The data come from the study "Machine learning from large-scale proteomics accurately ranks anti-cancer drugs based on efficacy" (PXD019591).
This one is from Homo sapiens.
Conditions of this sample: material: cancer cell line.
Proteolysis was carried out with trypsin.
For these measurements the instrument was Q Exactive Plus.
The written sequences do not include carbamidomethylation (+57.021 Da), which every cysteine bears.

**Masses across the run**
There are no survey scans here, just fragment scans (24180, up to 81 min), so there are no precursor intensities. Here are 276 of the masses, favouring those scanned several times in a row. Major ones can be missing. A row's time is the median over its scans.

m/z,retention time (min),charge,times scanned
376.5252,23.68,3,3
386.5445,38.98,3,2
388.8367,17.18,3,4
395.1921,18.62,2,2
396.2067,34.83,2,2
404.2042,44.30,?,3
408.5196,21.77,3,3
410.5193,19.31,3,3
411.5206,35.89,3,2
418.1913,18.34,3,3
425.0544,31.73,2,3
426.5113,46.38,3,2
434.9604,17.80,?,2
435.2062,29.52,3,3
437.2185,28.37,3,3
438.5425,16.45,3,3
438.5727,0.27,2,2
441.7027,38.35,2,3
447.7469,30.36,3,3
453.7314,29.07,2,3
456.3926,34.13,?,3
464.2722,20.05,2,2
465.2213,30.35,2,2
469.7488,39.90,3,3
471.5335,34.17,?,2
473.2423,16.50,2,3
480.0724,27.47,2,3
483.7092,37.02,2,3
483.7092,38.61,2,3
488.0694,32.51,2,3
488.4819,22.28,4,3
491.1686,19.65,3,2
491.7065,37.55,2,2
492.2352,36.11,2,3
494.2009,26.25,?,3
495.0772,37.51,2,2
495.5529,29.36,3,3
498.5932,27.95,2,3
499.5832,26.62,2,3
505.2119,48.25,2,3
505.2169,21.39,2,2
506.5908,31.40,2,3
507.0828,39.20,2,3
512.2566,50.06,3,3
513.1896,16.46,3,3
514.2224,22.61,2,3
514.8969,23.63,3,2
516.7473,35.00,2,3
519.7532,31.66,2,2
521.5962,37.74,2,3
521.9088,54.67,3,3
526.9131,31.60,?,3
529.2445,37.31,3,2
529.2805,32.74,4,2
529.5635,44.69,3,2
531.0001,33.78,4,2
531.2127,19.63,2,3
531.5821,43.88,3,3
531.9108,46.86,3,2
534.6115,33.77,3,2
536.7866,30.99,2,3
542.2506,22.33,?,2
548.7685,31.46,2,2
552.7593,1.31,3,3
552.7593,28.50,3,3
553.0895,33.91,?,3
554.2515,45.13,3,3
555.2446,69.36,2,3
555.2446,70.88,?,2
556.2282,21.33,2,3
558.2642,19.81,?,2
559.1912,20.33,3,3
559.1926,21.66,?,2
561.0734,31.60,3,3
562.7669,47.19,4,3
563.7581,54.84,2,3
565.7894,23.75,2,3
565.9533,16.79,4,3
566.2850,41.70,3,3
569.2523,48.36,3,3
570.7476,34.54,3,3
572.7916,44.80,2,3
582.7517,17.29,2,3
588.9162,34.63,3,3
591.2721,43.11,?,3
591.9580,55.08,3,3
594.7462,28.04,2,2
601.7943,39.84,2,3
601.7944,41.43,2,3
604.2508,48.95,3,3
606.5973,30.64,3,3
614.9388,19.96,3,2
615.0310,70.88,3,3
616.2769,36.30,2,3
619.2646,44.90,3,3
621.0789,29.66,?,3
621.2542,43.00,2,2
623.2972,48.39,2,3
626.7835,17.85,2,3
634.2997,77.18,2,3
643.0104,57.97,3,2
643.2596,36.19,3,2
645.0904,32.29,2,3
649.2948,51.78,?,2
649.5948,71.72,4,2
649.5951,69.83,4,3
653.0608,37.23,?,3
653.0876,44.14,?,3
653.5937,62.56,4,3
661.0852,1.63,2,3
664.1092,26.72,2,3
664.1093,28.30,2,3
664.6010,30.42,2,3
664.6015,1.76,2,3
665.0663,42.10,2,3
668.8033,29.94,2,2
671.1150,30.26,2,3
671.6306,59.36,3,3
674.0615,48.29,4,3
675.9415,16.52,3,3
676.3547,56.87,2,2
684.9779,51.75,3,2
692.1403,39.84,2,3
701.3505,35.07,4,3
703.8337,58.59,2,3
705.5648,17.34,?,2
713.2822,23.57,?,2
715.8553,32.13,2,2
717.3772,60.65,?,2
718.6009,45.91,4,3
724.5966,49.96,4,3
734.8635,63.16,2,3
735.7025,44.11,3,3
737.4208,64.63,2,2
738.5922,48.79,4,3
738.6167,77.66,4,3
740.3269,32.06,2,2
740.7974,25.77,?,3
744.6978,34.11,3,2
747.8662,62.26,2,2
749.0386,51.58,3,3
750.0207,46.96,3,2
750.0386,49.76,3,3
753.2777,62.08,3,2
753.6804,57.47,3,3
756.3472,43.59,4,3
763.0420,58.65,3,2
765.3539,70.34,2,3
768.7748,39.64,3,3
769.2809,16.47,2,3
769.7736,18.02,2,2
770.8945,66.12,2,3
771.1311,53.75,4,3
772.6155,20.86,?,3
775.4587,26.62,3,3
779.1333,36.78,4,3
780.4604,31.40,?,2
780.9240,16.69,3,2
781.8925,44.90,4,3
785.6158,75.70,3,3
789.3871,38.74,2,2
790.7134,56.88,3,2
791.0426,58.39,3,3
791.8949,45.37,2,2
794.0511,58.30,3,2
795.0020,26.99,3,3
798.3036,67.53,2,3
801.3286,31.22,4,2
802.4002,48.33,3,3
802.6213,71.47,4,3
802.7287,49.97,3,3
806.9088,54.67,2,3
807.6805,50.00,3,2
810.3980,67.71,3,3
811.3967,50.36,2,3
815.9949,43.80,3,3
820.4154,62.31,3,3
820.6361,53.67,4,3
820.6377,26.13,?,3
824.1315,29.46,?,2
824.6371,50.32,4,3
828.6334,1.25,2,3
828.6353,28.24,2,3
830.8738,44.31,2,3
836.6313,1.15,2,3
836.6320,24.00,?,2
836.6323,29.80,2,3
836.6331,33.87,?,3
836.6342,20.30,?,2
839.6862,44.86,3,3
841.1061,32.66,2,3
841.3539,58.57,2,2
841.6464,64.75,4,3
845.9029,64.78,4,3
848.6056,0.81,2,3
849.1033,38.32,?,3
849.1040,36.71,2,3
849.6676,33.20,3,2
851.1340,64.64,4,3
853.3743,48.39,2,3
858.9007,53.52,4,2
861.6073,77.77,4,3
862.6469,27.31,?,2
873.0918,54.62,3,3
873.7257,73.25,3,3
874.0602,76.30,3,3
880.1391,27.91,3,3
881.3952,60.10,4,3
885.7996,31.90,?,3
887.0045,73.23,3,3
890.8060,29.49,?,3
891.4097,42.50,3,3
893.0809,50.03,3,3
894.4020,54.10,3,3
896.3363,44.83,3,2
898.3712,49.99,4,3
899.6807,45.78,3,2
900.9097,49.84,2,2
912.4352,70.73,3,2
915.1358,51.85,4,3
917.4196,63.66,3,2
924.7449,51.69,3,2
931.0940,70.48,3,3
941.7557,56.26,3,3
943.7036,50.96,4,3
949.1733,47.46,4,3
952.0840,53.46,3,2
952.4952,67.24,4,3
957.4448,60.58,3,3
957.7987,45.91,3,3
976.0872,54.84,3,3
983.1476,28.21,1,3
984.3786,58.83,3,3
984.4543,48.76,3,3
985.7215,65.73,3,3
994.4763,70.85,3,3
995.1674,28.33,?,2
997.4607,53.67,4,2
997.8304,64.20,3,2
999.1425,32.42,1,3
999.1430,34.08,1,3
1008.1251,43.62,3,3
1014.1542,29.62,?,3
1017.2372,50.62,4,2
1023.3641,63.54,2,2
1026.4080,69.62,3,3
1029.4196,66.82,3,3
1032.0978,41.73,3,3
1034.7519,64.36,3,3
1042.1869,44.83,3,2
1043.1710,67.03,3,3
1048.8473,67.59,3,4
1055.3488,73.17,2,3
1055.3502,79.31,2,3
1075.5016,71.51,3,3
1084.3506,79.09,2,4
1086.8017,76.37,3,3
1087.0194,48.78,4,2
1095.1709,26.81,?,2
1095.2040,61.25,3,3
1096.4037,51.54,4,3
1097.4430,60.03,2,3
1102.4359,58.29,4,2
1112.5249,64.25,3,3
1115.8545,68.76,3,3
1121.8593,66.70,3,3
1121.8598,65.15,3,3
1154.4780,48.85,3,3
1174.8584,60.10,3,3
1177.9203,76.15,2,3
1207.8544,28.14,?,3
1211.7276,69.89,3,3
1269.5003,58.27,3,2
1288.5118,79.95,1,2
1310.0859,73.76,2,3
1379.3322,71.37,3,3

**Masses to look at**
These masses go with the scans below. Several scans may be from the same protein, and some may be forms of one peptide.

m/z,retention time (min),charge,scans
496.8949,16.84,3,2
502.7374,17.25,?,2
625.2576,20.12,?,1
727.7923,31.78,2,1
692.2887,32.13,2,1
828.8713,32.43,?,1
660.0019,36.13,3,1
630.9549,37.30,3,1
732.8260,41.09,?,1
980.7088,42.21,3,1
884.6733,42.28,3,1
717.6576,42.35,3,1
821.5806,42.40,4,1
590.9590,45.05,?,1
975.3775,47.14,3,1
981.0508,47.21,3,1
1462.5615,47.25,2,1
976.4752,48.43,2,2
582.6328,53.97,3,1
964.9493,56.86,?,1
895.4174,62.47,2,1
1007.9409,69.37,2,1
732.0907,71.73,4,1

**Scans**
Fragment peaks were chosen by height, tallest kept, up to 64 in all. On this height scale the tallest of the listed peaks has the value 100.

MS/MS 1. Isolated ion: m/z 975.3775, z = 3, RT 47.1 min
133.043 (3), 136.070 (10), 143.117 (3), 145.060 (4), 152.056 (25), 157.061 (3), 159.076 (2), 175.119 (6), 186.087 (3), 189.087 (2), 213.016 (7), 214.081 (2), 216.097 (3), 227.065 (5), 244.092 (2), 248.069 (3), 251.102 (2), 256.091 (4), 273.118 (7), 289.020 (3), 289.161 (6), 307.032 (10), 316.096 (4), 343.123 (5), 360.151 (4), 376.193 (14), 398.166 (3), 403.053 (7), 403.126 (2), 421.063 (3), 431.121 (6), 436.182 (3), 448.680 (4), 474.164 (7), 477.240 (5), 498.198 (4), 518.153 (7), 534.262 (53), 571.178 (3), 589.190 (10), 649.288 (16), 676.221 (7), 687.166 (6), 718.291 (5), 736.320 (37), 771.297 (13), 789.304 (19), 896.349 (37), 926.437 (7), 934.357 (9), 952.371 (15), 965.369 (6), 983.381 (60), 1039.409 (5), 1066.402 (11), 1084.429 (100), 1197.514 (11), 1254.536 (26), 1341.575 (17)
Best candidate: ASDS(ph)MDSLYSGQSSSSGITSCSDGTSNR
Probability: 0.80
Runners-up: AS(ph)DSMDSLYSGQSSSSGITSCSDGTSNR 0.10
These differ only in where the modification sits.
Fragment ions (best match):
  133.04 imm. C(cam)
  145.06 int. SG
  159.08 b2
  175.12 y1
  186.09 int. GQ
  189.09 int. TS
  216.10 int. QS
  248.07 int. SC
  251.10 int. YS
  256.09 b3-H2O
  273.12 int. SGQ
  289.16 y2
  343.12 b4-H3PO4
  360.15 y7-NH3++
  376.19 y3
  436.18 int. YSGQ
  448.68 y8++
  474.16 b5-H3PO4
  477.24 y4
  534.26 y5
  589.19 b6-H3PO4
  649.29 y6
  676.22 b7-H3PO4
  687.17 b6
  736.32 y7
  789.30 b8-H3PO4
  896.35 y8
  952.37 b9-H3PO4
  965.37 y9-H2O
  983.38 y9
  1039.41 b10-H3PO4
  1084.43 y10
  1197.51 y11
  1254.54 y12
  1341.58 y13

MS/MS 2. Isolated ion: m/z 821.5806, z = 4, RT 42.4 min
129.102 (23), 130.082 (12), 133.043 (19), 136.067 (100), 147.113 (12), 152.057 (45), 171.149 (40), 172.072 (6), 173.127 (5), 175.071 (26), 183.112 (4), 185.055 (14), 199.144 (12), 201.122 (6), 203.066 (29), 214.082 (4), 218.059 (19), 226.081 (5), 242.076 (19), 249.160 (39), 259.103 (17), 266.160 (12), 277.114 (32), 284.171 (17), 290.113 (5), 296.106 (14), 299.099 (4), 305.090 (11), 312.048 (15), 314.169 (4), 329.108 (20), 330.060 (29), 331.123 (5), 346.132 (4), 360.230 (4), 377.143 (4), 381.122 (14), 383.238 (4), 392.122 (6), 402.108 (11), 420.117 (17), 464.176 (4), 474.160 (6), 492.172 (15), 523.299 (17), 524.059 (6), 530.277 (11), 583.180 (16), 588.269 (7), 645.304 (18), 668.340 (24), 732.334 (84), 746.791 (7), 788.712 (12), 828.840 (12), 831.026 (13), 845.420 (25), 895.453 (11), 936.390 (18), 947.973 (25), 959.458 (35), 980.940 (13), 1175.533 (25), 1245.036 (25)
Best candidate: DSGCYIS(ph)SGNSDNGKEDLESENLSDM(ox)VHK
Probability: 0.35
Runners-up: DSGCYISS(ph)GNSDNGKEDLESENLSDM(ox)VHK 0.30; DSGCYISSGNS(ph)DNGKEDLESENLSDM(ox)VHK 0.25
These differ only in where the modification sits.
Fragment ions (best match):
  129.10 y1-H2O
  133.04 imm. C(cam)
  147.11 y1
  175.07 a2
  185.06 b2-H2O
  203.07 b2
  242.08 b3-H2O
  259.10 int. SGN
  266.16 y2-H2O
  284.17 y2
  305.09 int. SGC
  331.12 int. SEN
  346.13 int. SGNS
  381.12 int. GCY
  383.24 y3
  392.12 a4
  402.11 b4-H2O
  420.12 b4
  530.28 y4
  583.18 b5
  588.27 y10++
  645.30 y5
  732.33 y6
  845.42 y7
  959.46 y8
  980.94 y17++
  1175.53 y10

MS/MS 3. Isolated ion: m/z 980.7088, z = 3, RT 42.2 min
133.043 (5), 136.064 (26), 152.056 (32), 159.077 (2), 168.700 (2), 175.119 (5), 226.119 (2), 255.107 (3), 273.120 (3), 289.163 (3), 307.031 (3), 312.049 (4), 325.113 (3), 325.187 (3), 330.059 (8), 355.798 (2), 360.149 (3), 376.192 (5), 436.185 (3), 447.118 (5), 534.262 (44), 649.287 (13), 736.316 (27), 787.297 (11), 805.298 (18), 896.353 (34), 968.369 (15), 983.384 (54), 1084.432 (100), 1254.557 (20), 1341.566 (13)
Best candidate: ASDS(ph)M(ox)DSLYSGQSSSSGITSCSDGTSNR
Probability: 0.45
Runners-up: ASDSM(ox)DS(ph)LYSGQSSSSGITSCSDGTSNR 0.35; AS(ph)DSM(ox)DSLYSGQSSSSGITSCSDGTSNR 0.05
These differ only in where the modification sits.
Fragment ions (best match):
  133.04 imm. C(cam)
  159.08 b2
  175.12 y1
  255.11 int. SGQ-H2O
  273.12 int. SGQ
  289.16 y2
  360.15 y7-NH3++
  376.19 y3
  436.19 int. YSGQ
  534.26 y5
  649.29 y6
  736.32 y7
  805.30 b8-H3PO4
  896.35 y8
  968.37 b9-H3PO4
  983.38 y9
  1084.43 y10
  1341.57 y13

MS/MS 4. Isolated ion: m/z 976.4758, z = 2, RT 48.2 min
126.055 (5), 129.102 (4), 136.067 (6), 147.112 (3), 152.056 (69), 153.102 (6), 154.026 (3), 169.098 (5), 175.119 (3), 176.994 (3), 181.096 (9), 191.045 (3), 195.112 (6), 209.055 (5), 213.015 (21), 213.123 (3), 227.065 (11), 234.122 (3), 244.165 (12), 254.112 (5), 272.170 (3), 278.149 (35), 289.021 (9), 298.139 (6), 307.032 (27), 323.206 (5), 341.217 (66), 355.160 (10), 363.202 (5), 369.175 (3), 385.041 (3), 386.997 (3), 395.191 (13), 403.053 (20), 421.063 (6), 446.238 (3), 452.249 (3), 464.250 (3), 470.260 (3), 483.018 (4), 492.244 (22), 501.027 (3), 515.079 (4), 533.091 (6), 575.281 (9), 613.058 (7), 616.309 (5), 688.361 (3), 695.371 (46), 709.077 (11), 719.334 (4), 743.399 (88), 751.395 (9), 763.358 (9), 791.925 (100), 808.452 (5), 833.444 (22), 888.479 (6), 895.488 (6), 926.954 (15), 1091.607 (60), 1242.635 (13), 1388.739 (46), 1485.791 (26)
Best candidate: STT(ph)PPPAEPVSLPQEPPK
Probability: 0.90
Runners-up: S(ph)TTPPPAEPVSLPQEPPK 0.05
These differ only in where the modification sits.
Fragment ions (best match):
  129.10 y1-H2O
  147.11 y1
  169.10 int. PA
  195.11 int. PP
  244.17 y2
  298.14 int. PAE
  323.21 y3-H2O
  341.22 y3
  355.16 int. PQE
  363.20 int. PPPA
  369.18 b4-H3PO4
  395.19 int. PPAE
  452.25 y4-H2O
  470.26 y4
  492.24 int. PPPAE
  695.37 y6
  743.40 y14++
  763.36 b8-H3PO4
  791.93 y15++
  808.45 y7
  833.44 y16-H3PO4++
  895.49 y8
  1091.61 y10
  1388.74 y13
  1485.79 y14

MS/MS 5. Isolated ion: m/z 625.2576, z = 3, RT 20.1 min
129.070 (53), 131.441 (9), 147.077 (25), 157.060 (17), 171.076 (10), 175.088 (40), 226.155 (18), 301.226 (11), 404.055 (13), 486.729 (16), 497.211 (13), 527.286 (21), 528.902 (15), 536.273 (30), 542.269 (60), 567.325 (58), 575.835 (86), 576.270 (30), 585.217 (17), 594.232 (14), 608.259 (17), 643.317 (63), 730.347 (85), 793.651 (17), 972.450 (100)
Best candidate: SS(ph)SSTGSEVGGQSTGSNHK
Probability: 0.35
Runners-up: S(ph)SSSTGSEVGGQSTGSNHK 0.25; SSSS(ph)TGSEVGGQSTGSNHK 0.10; SSS(ph)STGSEVGGQSTGSNHK 0.05; none of these 0.25
These differ only in where the modification sits.
Fragment ions (best match):
  157.06 b2-H3PO4
  486.73 y10++
  542.27 y5
  643.32 y6
  730.35 y7
  972.45 y10

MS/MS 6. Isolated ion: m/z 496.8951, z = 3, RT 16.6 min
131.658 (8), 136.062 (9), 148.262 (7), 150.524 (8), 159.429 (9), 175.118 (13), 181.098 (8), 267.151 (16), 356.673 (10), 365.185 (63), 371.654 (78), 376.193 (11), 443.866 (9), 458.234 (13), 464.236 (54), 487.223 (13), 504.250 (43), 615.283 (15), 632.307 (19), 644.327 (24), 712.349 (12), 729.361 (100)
Best candidate: TRHS(ph)PTPQQSNR
Probability: 0.75
Runners-up: T(ph)RHSPTPQQSNR 0.15; TRHSPT(ph)PQQSNR 0.10
These differ only in where the modification sits.
Fragment ions (best match):
  175.12 y1
  356.67 y6-NH3++
  365.19 y6++
  371.65 b6-H2O++
  376.19 y3
  464.24 y8++
  487.22 y4-NH3
  504.25 y4
  615.28 y5-NH3
  632.31 y5
  729.36 y6

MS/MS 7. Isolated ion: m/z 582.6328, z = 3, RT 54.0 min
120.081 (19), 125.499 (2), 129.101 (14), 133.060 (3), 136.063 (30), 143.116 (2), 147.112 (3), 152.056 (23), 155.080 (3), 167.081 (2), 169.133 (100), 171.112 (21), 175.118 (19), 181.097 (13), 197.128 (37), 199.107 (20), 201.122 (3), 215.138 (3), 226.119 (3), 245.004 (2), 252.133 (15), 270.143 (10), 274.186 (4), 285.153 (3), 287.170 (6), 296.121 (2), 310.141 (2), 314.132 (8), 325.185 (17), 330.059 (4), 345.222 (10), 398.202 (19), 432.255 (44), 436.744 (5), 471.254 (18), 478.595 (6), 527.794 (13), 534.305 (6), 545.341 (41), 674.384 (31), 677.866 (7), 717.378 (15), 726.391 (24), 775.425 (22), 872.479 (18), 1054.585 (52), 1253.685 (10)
Best candidate: PVPTAQLS(ph)PTEISAVR
Probability: 0.99
Fragment ions:
  143.12 int. AV-CO
  169.13 a2
  171.11 int. AV
  175.12 y1
  181.10 int. PT-H2O
  197.13 b2
  199.11 int. PT
  201.12 int. IS
  252.13 int. PTA-H2O
  270.14 int. PTA
  274.19 y2
  345.22 y3
  398.20 int. PTAQ
  432.26 y4
  436.74 y8++
  471.25 y9-H3PO4++
  527.79 y10-H3PO4++
  545.34 y5
  674.38 y6
  677.87 y13-H3PO4++
  726.39 y14-H3PO4++
  775.43 y7
  872.48 y8
  1054.59 y10-H3PO4
  1253.69 y12-H3PO4

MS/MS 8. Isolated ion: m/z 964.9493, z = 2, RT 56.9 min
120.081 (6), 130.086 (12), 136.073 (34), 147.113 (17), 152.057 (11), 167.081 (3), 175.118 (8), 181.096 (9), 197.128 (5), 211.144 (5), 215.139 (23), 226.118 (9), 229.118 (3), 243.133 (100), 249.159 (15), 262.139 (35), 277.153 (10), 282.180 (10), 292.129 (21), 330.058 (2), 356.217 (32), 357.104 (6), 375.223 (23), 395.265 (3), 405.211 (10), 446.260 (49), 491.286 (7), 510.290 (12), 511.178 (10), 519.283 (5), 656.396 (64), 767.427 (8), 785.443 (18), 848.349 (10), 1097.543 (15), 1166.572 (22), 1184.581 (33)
Best candidate: LEIYQSS(ph)QDEPIALDK
Probability: 0.90
Runners-up: LEIYQS(ph)SQDEPIALDK 0.10
These differ only in where the modification sits.
Fragment ions (best match):
  130.09 y1-NH3
  136.07 imm. Y
  147.11 y1
  211.14 int. PI
  215.14 a2
  229.12 int. LD
  243.13 b2
  249.16 int. IY-CO
  262.14 y2
  277.15 int. IY
  282.18 int. PIA
  292.13 int. YQ
  356.22 b3
  375.22 y3
  395.27 int. PIAL
  405.21 int. IYQ
  446.26 y4
  491.29 a4
  510.29 int. PIALD
  519.28 b4
  656.40 y6
  767.43 y7-H2O
  785.44 y7
  1097.54 y10-H3PO4
  1184.58 y11-H3PO4

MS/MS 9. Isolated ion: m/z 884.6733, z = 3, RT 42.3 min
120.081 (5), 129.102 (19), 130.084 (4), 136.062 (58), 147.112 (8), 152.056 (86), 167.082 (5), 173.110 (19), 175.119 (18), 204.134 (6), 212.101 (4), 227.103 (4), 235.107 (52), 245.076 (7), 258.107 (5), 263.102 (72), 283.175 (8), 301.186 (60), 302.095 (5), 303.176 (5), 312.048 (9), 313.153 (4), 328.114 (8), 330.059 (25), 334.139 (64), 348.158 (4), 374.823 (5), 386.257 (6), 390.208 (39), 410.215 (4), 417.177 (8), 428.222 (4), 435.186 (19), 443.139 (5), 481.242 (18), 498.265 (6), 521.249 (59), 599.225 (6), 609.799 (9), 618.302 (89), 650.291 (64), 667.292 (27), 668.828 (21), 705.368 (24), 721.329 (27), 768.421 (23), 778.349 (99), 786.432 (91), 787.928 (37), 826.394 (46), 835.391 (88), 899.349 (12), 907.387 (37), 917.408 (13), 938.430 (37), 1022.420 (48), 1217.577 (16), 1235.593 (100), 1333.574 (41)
Best candidate: LSSNCSGVEGDVT(ph)DEDEGAEMSQR
Probability: 0.35
Runners-up: LS(ph)SNCSGVEGDVTDEDEGAEMSQR 0.20; LSSNCS(ph)GVEGDVTDEDEGAEMSQR 0.15; LSS(ph)NCSGVEGDVTDEDEGAEMSQR 0.15
These differ only in where the modification sits.
Fragment ions (best match):
  175.12 y1
  258.11 int. EGA
  302.10 int. EGD
  303.18 y2
  390.21 y3
  521.25 y4
  650.29 y5
  721.33 y6
  778.35 y7
  907.39 y8
  1022.42 y9

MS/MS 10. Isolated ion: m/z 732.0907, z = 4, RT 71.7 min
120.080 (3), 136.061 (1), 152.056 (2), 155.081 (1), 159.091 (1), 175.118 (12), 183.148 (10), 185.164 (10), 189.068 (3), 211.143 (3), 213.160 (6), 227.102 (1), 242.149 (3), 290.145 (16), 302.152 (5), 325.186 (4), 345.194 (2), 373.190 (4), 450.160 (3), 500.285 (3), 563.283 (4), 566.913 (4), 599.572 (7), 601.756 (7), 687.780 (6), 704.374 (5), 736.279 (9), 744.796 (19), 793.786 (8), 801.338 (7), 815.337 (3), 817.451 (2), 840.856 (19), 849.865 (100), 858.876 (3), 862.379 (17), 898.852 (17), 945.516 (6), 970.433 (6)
Best candidate: VIFWSALAGAIPLNGDS(ph)EEEANRDDR
Probability: 0.90
Fragment ions:
  120.08 imm. F
  159.09 imm. W
  175.12 y1
  183.15 int. IP-CO
  185.16 a2
  211.14 int. IP
  213.16 b2
  242.15 int. LAG
  290.15 y2
  325.19 int. PLN
  599.57 y15+++
  601.76 y10-H3PO4++
  687.78 y12-H3PO4++
  704.37 b6
  744.80 y13-H3PO4++
  793.79 y13++
  801.34 y14-H3PO4++
  817.45 b7
  849.87 y15-H3PO4++
  898.85 y15++
  945.52 b9
  970.43 y18-H3PO4++

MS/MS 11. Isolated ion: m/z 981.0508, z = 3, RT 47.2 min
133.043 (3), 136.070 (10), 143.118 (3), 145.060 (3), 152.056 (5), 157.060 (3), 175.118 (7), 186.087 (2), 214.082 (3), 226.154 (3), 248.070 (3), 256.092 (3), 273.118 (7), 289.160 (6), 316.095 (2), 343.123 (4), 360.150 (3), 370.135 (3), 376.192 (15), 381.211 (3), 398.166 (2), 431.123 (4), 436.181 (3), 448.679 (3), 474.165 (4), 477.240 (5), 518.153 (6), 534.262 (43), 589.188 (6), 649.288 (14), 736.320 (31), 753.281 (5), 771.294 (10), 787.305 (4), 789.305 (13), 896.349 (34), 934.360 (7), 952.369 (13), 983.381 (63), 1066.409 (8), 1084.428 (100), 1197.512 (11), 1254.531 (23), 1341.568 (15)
Best candidate: ASDSM(ox)DSLYSGQS(ph)SSSGITSCSDGTSNR selected as M+1
Probability: 0.30
Runners-up: ASDSM(ox)DS(ph)LYSGQSSSSGITSCSDGTSNR selected as M+1 0.15; ASDSM(ox)DSLYSGQSS(ph)SSGITSCSDGTSNR selected as M+1 0.10; ASDS(ph)M(ox)DSLYSGQSSSSGITSCSDGTSNR selected as M+1 0.10; none of these 0.35
These differ only in where the modification sits.
Fragment ions (best match):
  133.04 imm. C(cam)
  145.06 int. SG
  175.12 y1
  186.09 int. GQ
  248.07 int. SC
  256.09 b3-H2O
  273.12 int. SGQ
  289.16 y2
  343.12 b4-H2O
  360.15 y7-NH3++
  376.19 y3
  436.18 int. YSGQ
  448.68 y8++
  477.24 y4
  534.26 y5
  649.29 y6
  736.32 y7
  896.35 y8
  934.36 y18++
  983.38 y9
  1066.41 y10-H2O
  1084.43 y10
  1197.51 y11
  1254.53 y12
  1341.57 y13

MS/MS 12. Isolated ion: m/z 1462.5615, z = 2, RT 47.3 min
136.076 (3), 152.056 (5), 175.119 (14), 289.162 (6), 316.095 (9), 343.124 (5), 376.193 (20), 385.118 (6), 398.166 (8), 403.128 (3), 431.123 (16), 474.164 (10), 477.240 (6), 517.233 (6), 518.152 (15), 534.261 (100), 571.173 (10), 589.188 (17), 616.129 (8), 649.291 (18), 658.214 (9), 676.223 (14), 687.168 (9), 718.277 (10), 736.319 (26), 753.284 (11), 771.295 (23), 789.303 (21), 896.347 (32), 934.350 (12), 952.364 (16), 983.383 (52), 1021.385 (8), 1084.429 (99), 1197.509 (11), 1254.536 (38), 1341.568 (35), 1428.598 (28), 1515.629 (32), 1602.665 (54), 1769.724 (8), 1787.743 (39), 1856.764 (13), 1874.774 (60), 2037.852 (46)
Best candidate: ASDS(ph)MDSLYSGQSSSSGITSCSDGTSNR
Probability: 0.65
Runners-up: AS(ph)DSMDSLYSGQSSSSGITSCSDGTSNR 0.35
These differ only in where the modification sits.
Fragment ions (best match):
  136.08 imm. Y
  175.12 y1
  289.16 y2
  343.12 b4-H3PO4
  376.19 y3
  474.16 b5-H3PO4
  477.24 y4
  517.23 y5-NH3
  534.26 y5
  589.19 b6-H3PO4
  649.29 y6
  676.22 b7-H3PO4
  687.17 b6
  736.32 y7
  789.30 b8-H3PO4
  896.35 y8
  952.36 b9-H3PO4
  983.38 y9
  1084.43 y10
  1197.51 y11
  1254.54 y12
  1341.57 y13
  1428.60 y14
  1515.63 y15
  1602.67 y16
  1769.72 y18-H2O
  1787.74 y18
  1856.76 y19-H2O
  1874.77 y19
  2037.85 y20

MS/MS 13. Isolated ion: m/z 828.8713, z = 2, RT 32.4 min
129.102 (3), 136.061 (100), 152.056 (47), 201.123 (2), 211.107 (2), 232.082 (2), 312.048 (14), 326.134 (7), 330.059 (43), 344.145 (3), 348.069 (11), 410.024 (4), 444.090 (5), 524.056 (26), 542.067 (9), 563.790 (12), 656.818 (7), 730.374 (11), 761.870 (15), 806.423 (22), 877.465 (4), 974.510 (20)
Best candidate: EVDATS(ph)PAPSTSSTVK
Probability: 0.70
Runners-up: EVDAT(ph)SPAPSTSSTVK 0.15
These differ only in where the modification sits.
Fragment ions (best match):
  129.10 y1-H2O
  201.12 a2
  211.11 b2-H2O
  326.13 b3-H2O
  344.15 b3
  806.42 y8
  877.47 y9
  974.51 y10

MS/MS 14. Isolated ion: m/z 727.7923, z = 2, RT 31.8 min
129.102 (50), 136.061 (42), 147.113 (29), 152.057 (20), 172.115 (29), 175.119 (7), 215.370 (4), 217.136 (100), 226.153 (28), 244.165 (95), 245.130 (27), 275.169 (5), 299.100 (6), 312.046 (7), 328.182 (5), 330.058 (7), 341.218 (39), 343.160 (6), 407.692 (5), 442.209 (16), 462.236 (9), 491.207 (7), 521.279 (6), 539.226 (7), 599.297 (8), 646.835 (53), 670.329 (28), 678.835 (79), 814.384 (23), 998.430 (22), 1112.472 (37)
Best candidate: MLNDS(ph)GSAHSMPK
Probability: 0.99
Fragment ions:
  129.10 y1-H2O
  147.11 y1
  217.14 a2
  226.15 y2-H2O
  244.17 y2
  245.13 b2
  343.16 int. LND
  407.69 y8++
  442.21 y9-H3PO4++
  462.24 y4
  599.30 y5
  670.33 y6
  814.38 y8
  998.43 y10-H3PO4
  1112.47 y11-H3PO4

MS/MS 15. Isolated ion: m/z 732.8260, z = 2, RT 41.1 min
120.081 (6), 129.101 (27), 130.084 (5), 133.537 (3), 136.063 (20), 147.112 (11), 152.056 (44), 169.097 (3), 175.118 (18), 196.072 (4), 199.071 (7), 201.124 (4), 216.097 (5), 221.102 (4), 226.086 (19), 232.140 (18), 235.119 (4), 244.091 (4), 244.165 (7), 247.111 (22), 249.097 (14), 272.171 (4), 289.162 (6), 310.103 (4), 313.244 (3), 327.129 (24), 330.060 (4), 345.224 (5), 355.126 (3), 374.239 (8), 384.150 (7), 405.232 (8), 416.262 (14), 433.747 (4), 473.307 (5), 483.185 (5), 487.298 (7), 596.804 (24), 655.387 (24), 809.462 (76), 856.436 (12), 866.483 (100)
Best candidate: SSS(ph)EQGPGPAAALGR
Probability: 0.80
Runners-up: S(ph)SSEQGPGPAAALGR 0.10; SS(ph)SEQGPGPAAALGR 0.05
These differ only in where the modification sits.
Fragment ions (best match):
  169.10 int. PA
  175.12 y1
  232.14 y2
  244.09 b3-H3PO4
  345.22 y3
  405.23 y9++
  416.26 y4
  433.75 y10++
  487.30 y5
  596.80 y13-H3PO4++
  655.39 y7
  809.46 y9
  866.48 y10

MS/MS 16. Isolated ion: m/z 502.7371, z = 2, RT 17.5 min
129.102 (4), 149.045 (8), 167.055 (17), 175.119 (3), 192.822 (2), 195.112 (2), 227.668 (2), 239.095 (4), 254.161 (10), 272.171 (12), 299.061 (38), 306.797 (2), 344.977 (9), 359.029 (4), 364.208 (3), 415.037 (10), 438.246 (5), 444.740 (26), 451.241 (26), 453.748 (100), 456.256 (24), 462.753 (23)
Best candidate: RPQS(ph)PSPR
Probability: 0.98
Fragment ions:
  175.12 y1
  254.16 b2
  272.17 y2
  364.21 b3-H2O
  438.25 y4-H2O
  451.24 b4-H3PO4
  453.75 parent-H3PO4++
  456.26 y4

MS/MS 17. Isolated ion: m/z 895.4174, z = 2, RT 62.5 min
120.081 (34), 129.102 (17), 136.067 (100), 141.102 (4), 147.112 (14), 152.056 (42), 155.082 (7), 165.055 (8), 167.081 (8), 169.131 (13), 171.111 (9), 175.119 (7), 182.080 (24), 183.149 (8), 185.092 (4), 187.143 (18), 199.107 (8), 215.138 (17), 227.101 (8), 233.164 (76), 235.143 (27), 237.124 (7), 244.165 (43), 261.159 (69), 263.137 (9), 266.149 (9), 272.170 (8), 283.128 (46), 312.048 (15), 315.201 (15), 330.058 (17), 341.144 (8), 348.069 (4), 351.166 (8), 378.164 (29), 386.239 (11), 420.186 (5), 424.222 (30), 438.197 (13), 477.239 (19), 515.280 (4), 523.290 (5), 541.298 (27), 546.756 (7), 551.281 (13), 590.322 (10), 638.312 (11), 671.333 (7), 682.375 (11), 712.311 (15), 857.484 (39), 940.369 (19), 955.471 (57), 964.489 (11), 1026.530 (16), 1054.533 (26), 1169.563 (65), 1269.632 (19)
Best candidate: FIYVDVIS(ph)EEEAAPK
Probability: 0.99
Fragment ions:
  120.08 imm. F
  129.10 y1-H2O
  147.11 y1
  233.16 a2
  235.14 int. YV-CO
  244.17 y2
  261.16 b2
  263.14 int. YV
  315.20 y3
  378.16 int. YVD
  386.24 y4
  424.22 b3
  515.28 y5
  523.29 b4
  638.31 b5
  940.37 y8
  955.47 y9-H3PO4
  1054.53 y10-H3PO4
  1169.56 y11-H3PO4

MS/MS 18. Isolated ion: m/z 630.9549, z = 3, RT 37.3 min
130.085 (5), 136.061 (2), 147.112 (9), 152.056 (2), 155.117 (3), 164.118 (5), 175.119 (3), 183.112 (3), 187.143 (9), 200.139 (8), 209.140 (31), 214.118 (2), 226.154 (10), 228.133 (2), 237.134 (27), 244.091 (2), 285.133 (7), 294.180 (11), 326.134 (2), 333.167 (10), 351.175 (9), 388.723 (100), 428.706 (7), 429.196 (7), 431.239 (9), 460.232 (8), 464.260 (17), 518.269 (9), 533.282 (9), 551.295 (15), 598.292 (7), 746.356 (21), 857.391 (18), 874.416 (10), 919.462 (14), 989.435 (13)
Best candidate: HVNLSAS(ph)LDQNNSHFK
Probability: 0.65
Runners-up: HVNLS(ph)ASLDQNNSHFK 0.30
These differ only in where the modification sits.
Fragment ions (best match):
  130.09 y1-NH3
  147.11 y1
  200.14 int. NL-CO
  209.14 a2
  214.12 int. VN
  228.13 int. NL
  237.13 b2
  244.09 int. DQ
  285.13 int. HF
  294.18 y2
  333.17 b3-H2O
  351.18 b3
  428.71 y7-H2O++
  429.20 y7-NH3++
  431.24 y3
  460.23 b9-H3PO4++
  464.26 b4
  518.27 y4
  533.28 b5-H2O
  551.30 b5
  598.29 parent-H3PO4+++
  746.36 y6
  857.39 y7-NH3
  874.42 y7
  919.46 b9-H3PO4
  989.44 y8

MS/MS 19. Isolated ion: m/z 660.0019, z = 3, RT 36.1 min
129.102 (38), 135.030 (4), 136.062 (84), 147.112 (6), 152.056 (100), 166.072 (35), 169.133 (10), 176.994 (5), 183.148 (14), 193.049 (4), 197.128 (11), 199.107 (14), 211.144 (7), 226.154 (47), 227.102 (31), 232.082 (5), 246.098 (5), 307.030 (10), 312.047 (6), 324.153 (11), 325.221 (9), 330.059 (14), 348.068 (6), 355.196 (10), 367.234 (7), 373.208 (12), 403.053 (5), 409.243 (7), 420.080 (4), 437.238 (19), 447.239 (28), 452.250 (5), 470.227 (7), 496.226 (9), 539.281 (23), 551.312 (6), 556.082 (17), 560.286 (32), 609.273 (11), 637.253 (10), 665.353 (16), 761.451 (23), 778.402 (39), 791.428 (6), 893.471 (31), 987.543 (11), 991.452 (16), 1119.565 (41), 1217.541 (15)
Best candidate: VPKPEPIPEPKEPS(ph)PEK
Probability: 0.99
Fragment ions:
  129.10 y1-H2O
  147.11 y1
  169.13 a2
  183.15 int. PI-CO
  197.13 b2
  199.11 int. PE-CO
  211.14 int. PI
  226.15 int. PK
  227.10 int. PE
  324.15 int. PEP
  325.22 b3
  355.20 y3-H2O
  373.21 y3
  437.24 int. PEPI
  447.24 y8-H3PO4++
  452.25 int. PKPE
  496.23 y8++
  539.28 y5-H3PO4
  551.31 b5
  560.29 y10-H3PO4++
  609.27 y10++
  637.25 y5
  665.35 y12-H3PO4++
  761.45 b7
  778.40 y14-H3PO4++
  893.47 y8-H3PO4
  987.54 b9
  991.45 y8
  1119.57 y10-H3PO4
  1217.54 y10

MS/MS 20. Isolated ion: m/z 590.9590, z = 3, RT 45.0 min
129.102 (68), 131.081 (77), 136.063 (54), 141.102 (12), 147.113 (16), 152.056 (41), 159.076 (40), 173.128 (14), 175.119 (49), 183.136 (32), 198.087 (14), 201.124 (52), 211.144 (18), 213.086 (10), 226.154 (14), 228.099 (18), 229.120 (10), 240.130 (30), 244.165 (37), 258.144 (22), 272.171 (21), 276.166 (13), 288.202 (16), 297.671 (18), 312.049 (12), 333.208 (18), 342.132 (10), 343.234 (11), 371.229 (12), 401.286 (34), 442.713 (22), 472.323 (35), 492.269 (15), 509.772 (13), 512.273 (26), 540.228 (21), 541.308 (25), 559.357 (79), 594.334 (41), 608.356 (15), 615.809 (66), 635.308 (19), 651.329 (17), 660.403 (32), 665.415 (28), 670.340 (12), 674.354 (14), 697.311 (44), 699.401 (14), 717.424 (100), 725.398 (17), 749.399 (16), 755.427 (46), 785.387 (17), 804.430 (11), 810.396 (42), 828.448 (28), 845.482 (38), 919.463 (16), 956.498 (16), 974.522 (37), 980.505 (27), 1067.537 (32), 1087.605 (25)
Best candidate: SAS(ph)TEKLEQGTSALIR
Probability: 0.75
Runners-up: SAST(ph)EKLEQGTSALIR 0.20
These differ only in where the modification sits.
Fragment ions (best match):
  131.08 a2
  159.08 b2
  175.12 y1
  228.10 b3-H3PO4
  288.20 y2
  371.23 int. EKL
  401.29 y3
  472.32 y4
  559.36 y5
  608.36 y11++
  660.40 y6
  717.42 y7
  845.48 y8
  974.52 y9
  1087.61 y10

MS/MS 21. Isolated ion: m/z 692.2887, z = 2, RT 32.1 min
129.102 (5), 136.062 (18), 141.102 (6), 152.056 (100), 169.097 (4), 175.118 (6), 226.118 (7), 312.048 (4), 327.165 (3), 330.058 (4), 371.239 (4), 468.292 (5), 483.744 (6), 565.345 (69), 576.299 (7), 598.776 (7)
Best candidate: APQT(ph)SSS(ph)PPPVR
Probability: 0.25
Runners-up: APQTS(ph)SS(ph)PPPVR 0.25; APQT(ph)S(ph)SSPPPVR 0.15; APQTS(ph)S(ph)SPPPVR 0.10; none of these 0.25
These differ only in where the modification sits.
Fragment ions (best match):
  141.10 a2
  169.10 b2
  175.12 y1
  371.24 y3
  468.29 y4
  565.35 y5

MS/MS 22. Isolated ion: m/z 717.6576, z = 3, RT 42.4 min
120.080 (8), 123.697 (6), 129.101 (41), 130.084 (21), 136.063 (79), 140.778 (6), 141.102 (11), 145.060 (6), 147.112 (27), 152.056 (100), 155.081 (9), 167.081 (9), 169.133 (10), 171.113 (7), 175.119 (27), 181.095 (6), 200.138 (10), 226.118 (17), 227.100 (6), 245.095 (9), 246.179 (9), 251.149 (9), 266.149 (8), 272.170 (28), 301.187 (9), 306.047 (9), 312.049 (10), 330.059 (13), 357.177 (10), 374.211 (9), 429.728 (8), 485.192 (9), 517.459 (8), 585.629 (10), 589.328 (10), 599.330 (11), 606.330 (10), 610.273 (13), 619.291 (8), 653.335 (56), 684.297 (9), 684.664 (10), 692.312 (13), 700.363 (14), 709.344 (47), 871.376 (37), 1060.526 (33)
Best candidate: unassigned

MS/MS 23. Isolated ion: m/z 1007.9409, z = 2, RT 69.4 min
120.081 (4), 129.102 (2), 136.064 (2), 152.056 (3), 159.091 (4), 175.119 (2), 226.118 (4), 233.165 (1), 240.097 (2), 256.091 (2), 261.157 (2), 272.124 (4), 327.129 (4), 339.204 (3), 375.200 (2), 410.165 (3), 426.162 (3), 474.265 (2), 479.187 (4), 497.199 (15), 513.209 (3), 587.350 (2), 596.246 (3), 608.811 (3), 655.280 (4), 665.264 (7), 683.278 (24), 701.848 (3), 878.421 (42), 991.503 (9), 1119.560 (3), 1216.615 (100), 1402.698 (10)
Best candidate: S(ph)TSEGAWPQLPSGLSMMR
Probability: 0.45
Runners-up: STS(ph)EGAWPQLPSGLSMMR 0.30; ST(ph)SEGAWPQLPSGLSMMR 0.15
These differ only in where the modification sits.
Fragment ions (best match):
  159.09 imm. W
  175.12 y1
  226.12 int. PQ
  339.20 int. PQL
  608.81 y11++
  701.85 y12++
  878.42 y8
  991.50 y9
  1119.56 y10
  1216.62 y11
  1402.70 y12

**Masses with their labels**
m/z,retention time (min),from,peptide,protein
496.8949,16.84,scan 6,TRHS(ph)PTPQQSNR (site uncertain),SRRM1
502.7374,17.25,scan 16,RPQS(ph)PSPR,SCAF11
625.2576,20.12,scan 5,SS(ph)SSTGSEVGGQSTGSNHK (only a guess),"TNRC6B, if the peptide is right"
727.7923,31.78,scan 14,MLNDS(ph)GSAHSMPK,HSF1
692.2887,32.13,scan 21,APQT(ph)SSS(ph)PPPVR (only a guess),"SRRM1, if the peptide is right"
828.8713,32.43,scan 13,EVDATS(ph)PAPSTSSTVK (site uncertain),IFI16
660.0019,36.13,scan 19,VPKPEPIPEPKEPS(ph)PEK,SRRM1
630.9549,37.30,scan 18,HVNLSAS(ph)LDQNNSHFK (site uncertain),ALMS1
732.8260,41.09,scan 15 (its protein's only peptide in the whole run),SSS(ph)EQGPGPAAALGR (site uncertain),DNLZ (rests on one peptide)
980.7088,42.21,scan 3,ASDS(ph)M(ox)DSLYSGQSSSSGITSCSDGTSNR (site uncertain),SAMSN1
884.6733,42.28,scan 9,LSSNCSGVEGDVT(ph)DEDEGAEMSQR (site uncertain),PLCL2
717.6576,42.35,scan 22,unassigned,-
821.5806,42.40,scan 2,DSGCYIS(ph)SGNSDNGKEDLESENLSDM(ox)VHK (site uncertain),SAMSN1
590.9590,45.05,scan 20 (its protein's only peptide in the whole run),SAS(ph)TEKLEQGTSALIR (site uncertain),MAP7D3 (rests on one peptide)
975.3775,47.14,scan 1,ASDS(ph)MDSLYSGQSSSSGITSCSDGTSNR (site uncertain),SAMSN1
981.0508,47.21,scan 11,ASDSM(ox)DSLYSGQS(ph)SSSGITSCSDGTSNR selected as M+1 (only a guess),"SAMSN1, if the peptide is right"
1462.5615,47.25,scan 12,ASDS(ph)MDSLYSGQSSSSGITSCSDGTSNR (site uncertain),SAMSN1
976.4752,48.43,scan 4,STT(ph)PPPAEPVSLPQEPPK (site uncertain),G3BP2
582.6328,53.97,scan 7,PVPTAQLS(ph)PTEISAVR,NOL4L
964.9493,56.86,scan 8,LEIYQSS(ph)QDEPIALDK (site uncertain),NOL4L
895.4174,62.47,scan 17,FIYVDVIS(ph)EEEAAPK,SAMSN1
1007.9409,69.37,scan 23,S(ph)TSEGAWPQLPSGLSMMR (site uncertain),GSDMD
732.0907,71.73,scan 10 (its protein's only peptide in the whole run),VIFWSALAGAIPLNGDS(ph)EEEANRDDR,LSG1 (rests on one peptide)

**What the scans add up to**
- Scans 1, 2, 3, 12 and 17: 3 peptides of SAM domain-containing protein SAMSN-1 (SAMSN1, Q9NSI8). These scans cover residues 122-149, 216-230 and 337-365 of its 373 residues. Scan 11 may belong here too.
- Scans 6 and 19: 2 peptides of Serine/arginine repetitive matrix protein 1 (SRRM1, Q8IYB3). These scans cover residues 247-263 and 411-422 of its 904 residues. Scan 21 may belong here too.
- Scans 7 and 8: 2 peptides of Nucleolar protein 4-like (NOL4L, Q96MY1). These scans cover residues 289-304 and 393-408 of its 436 residues.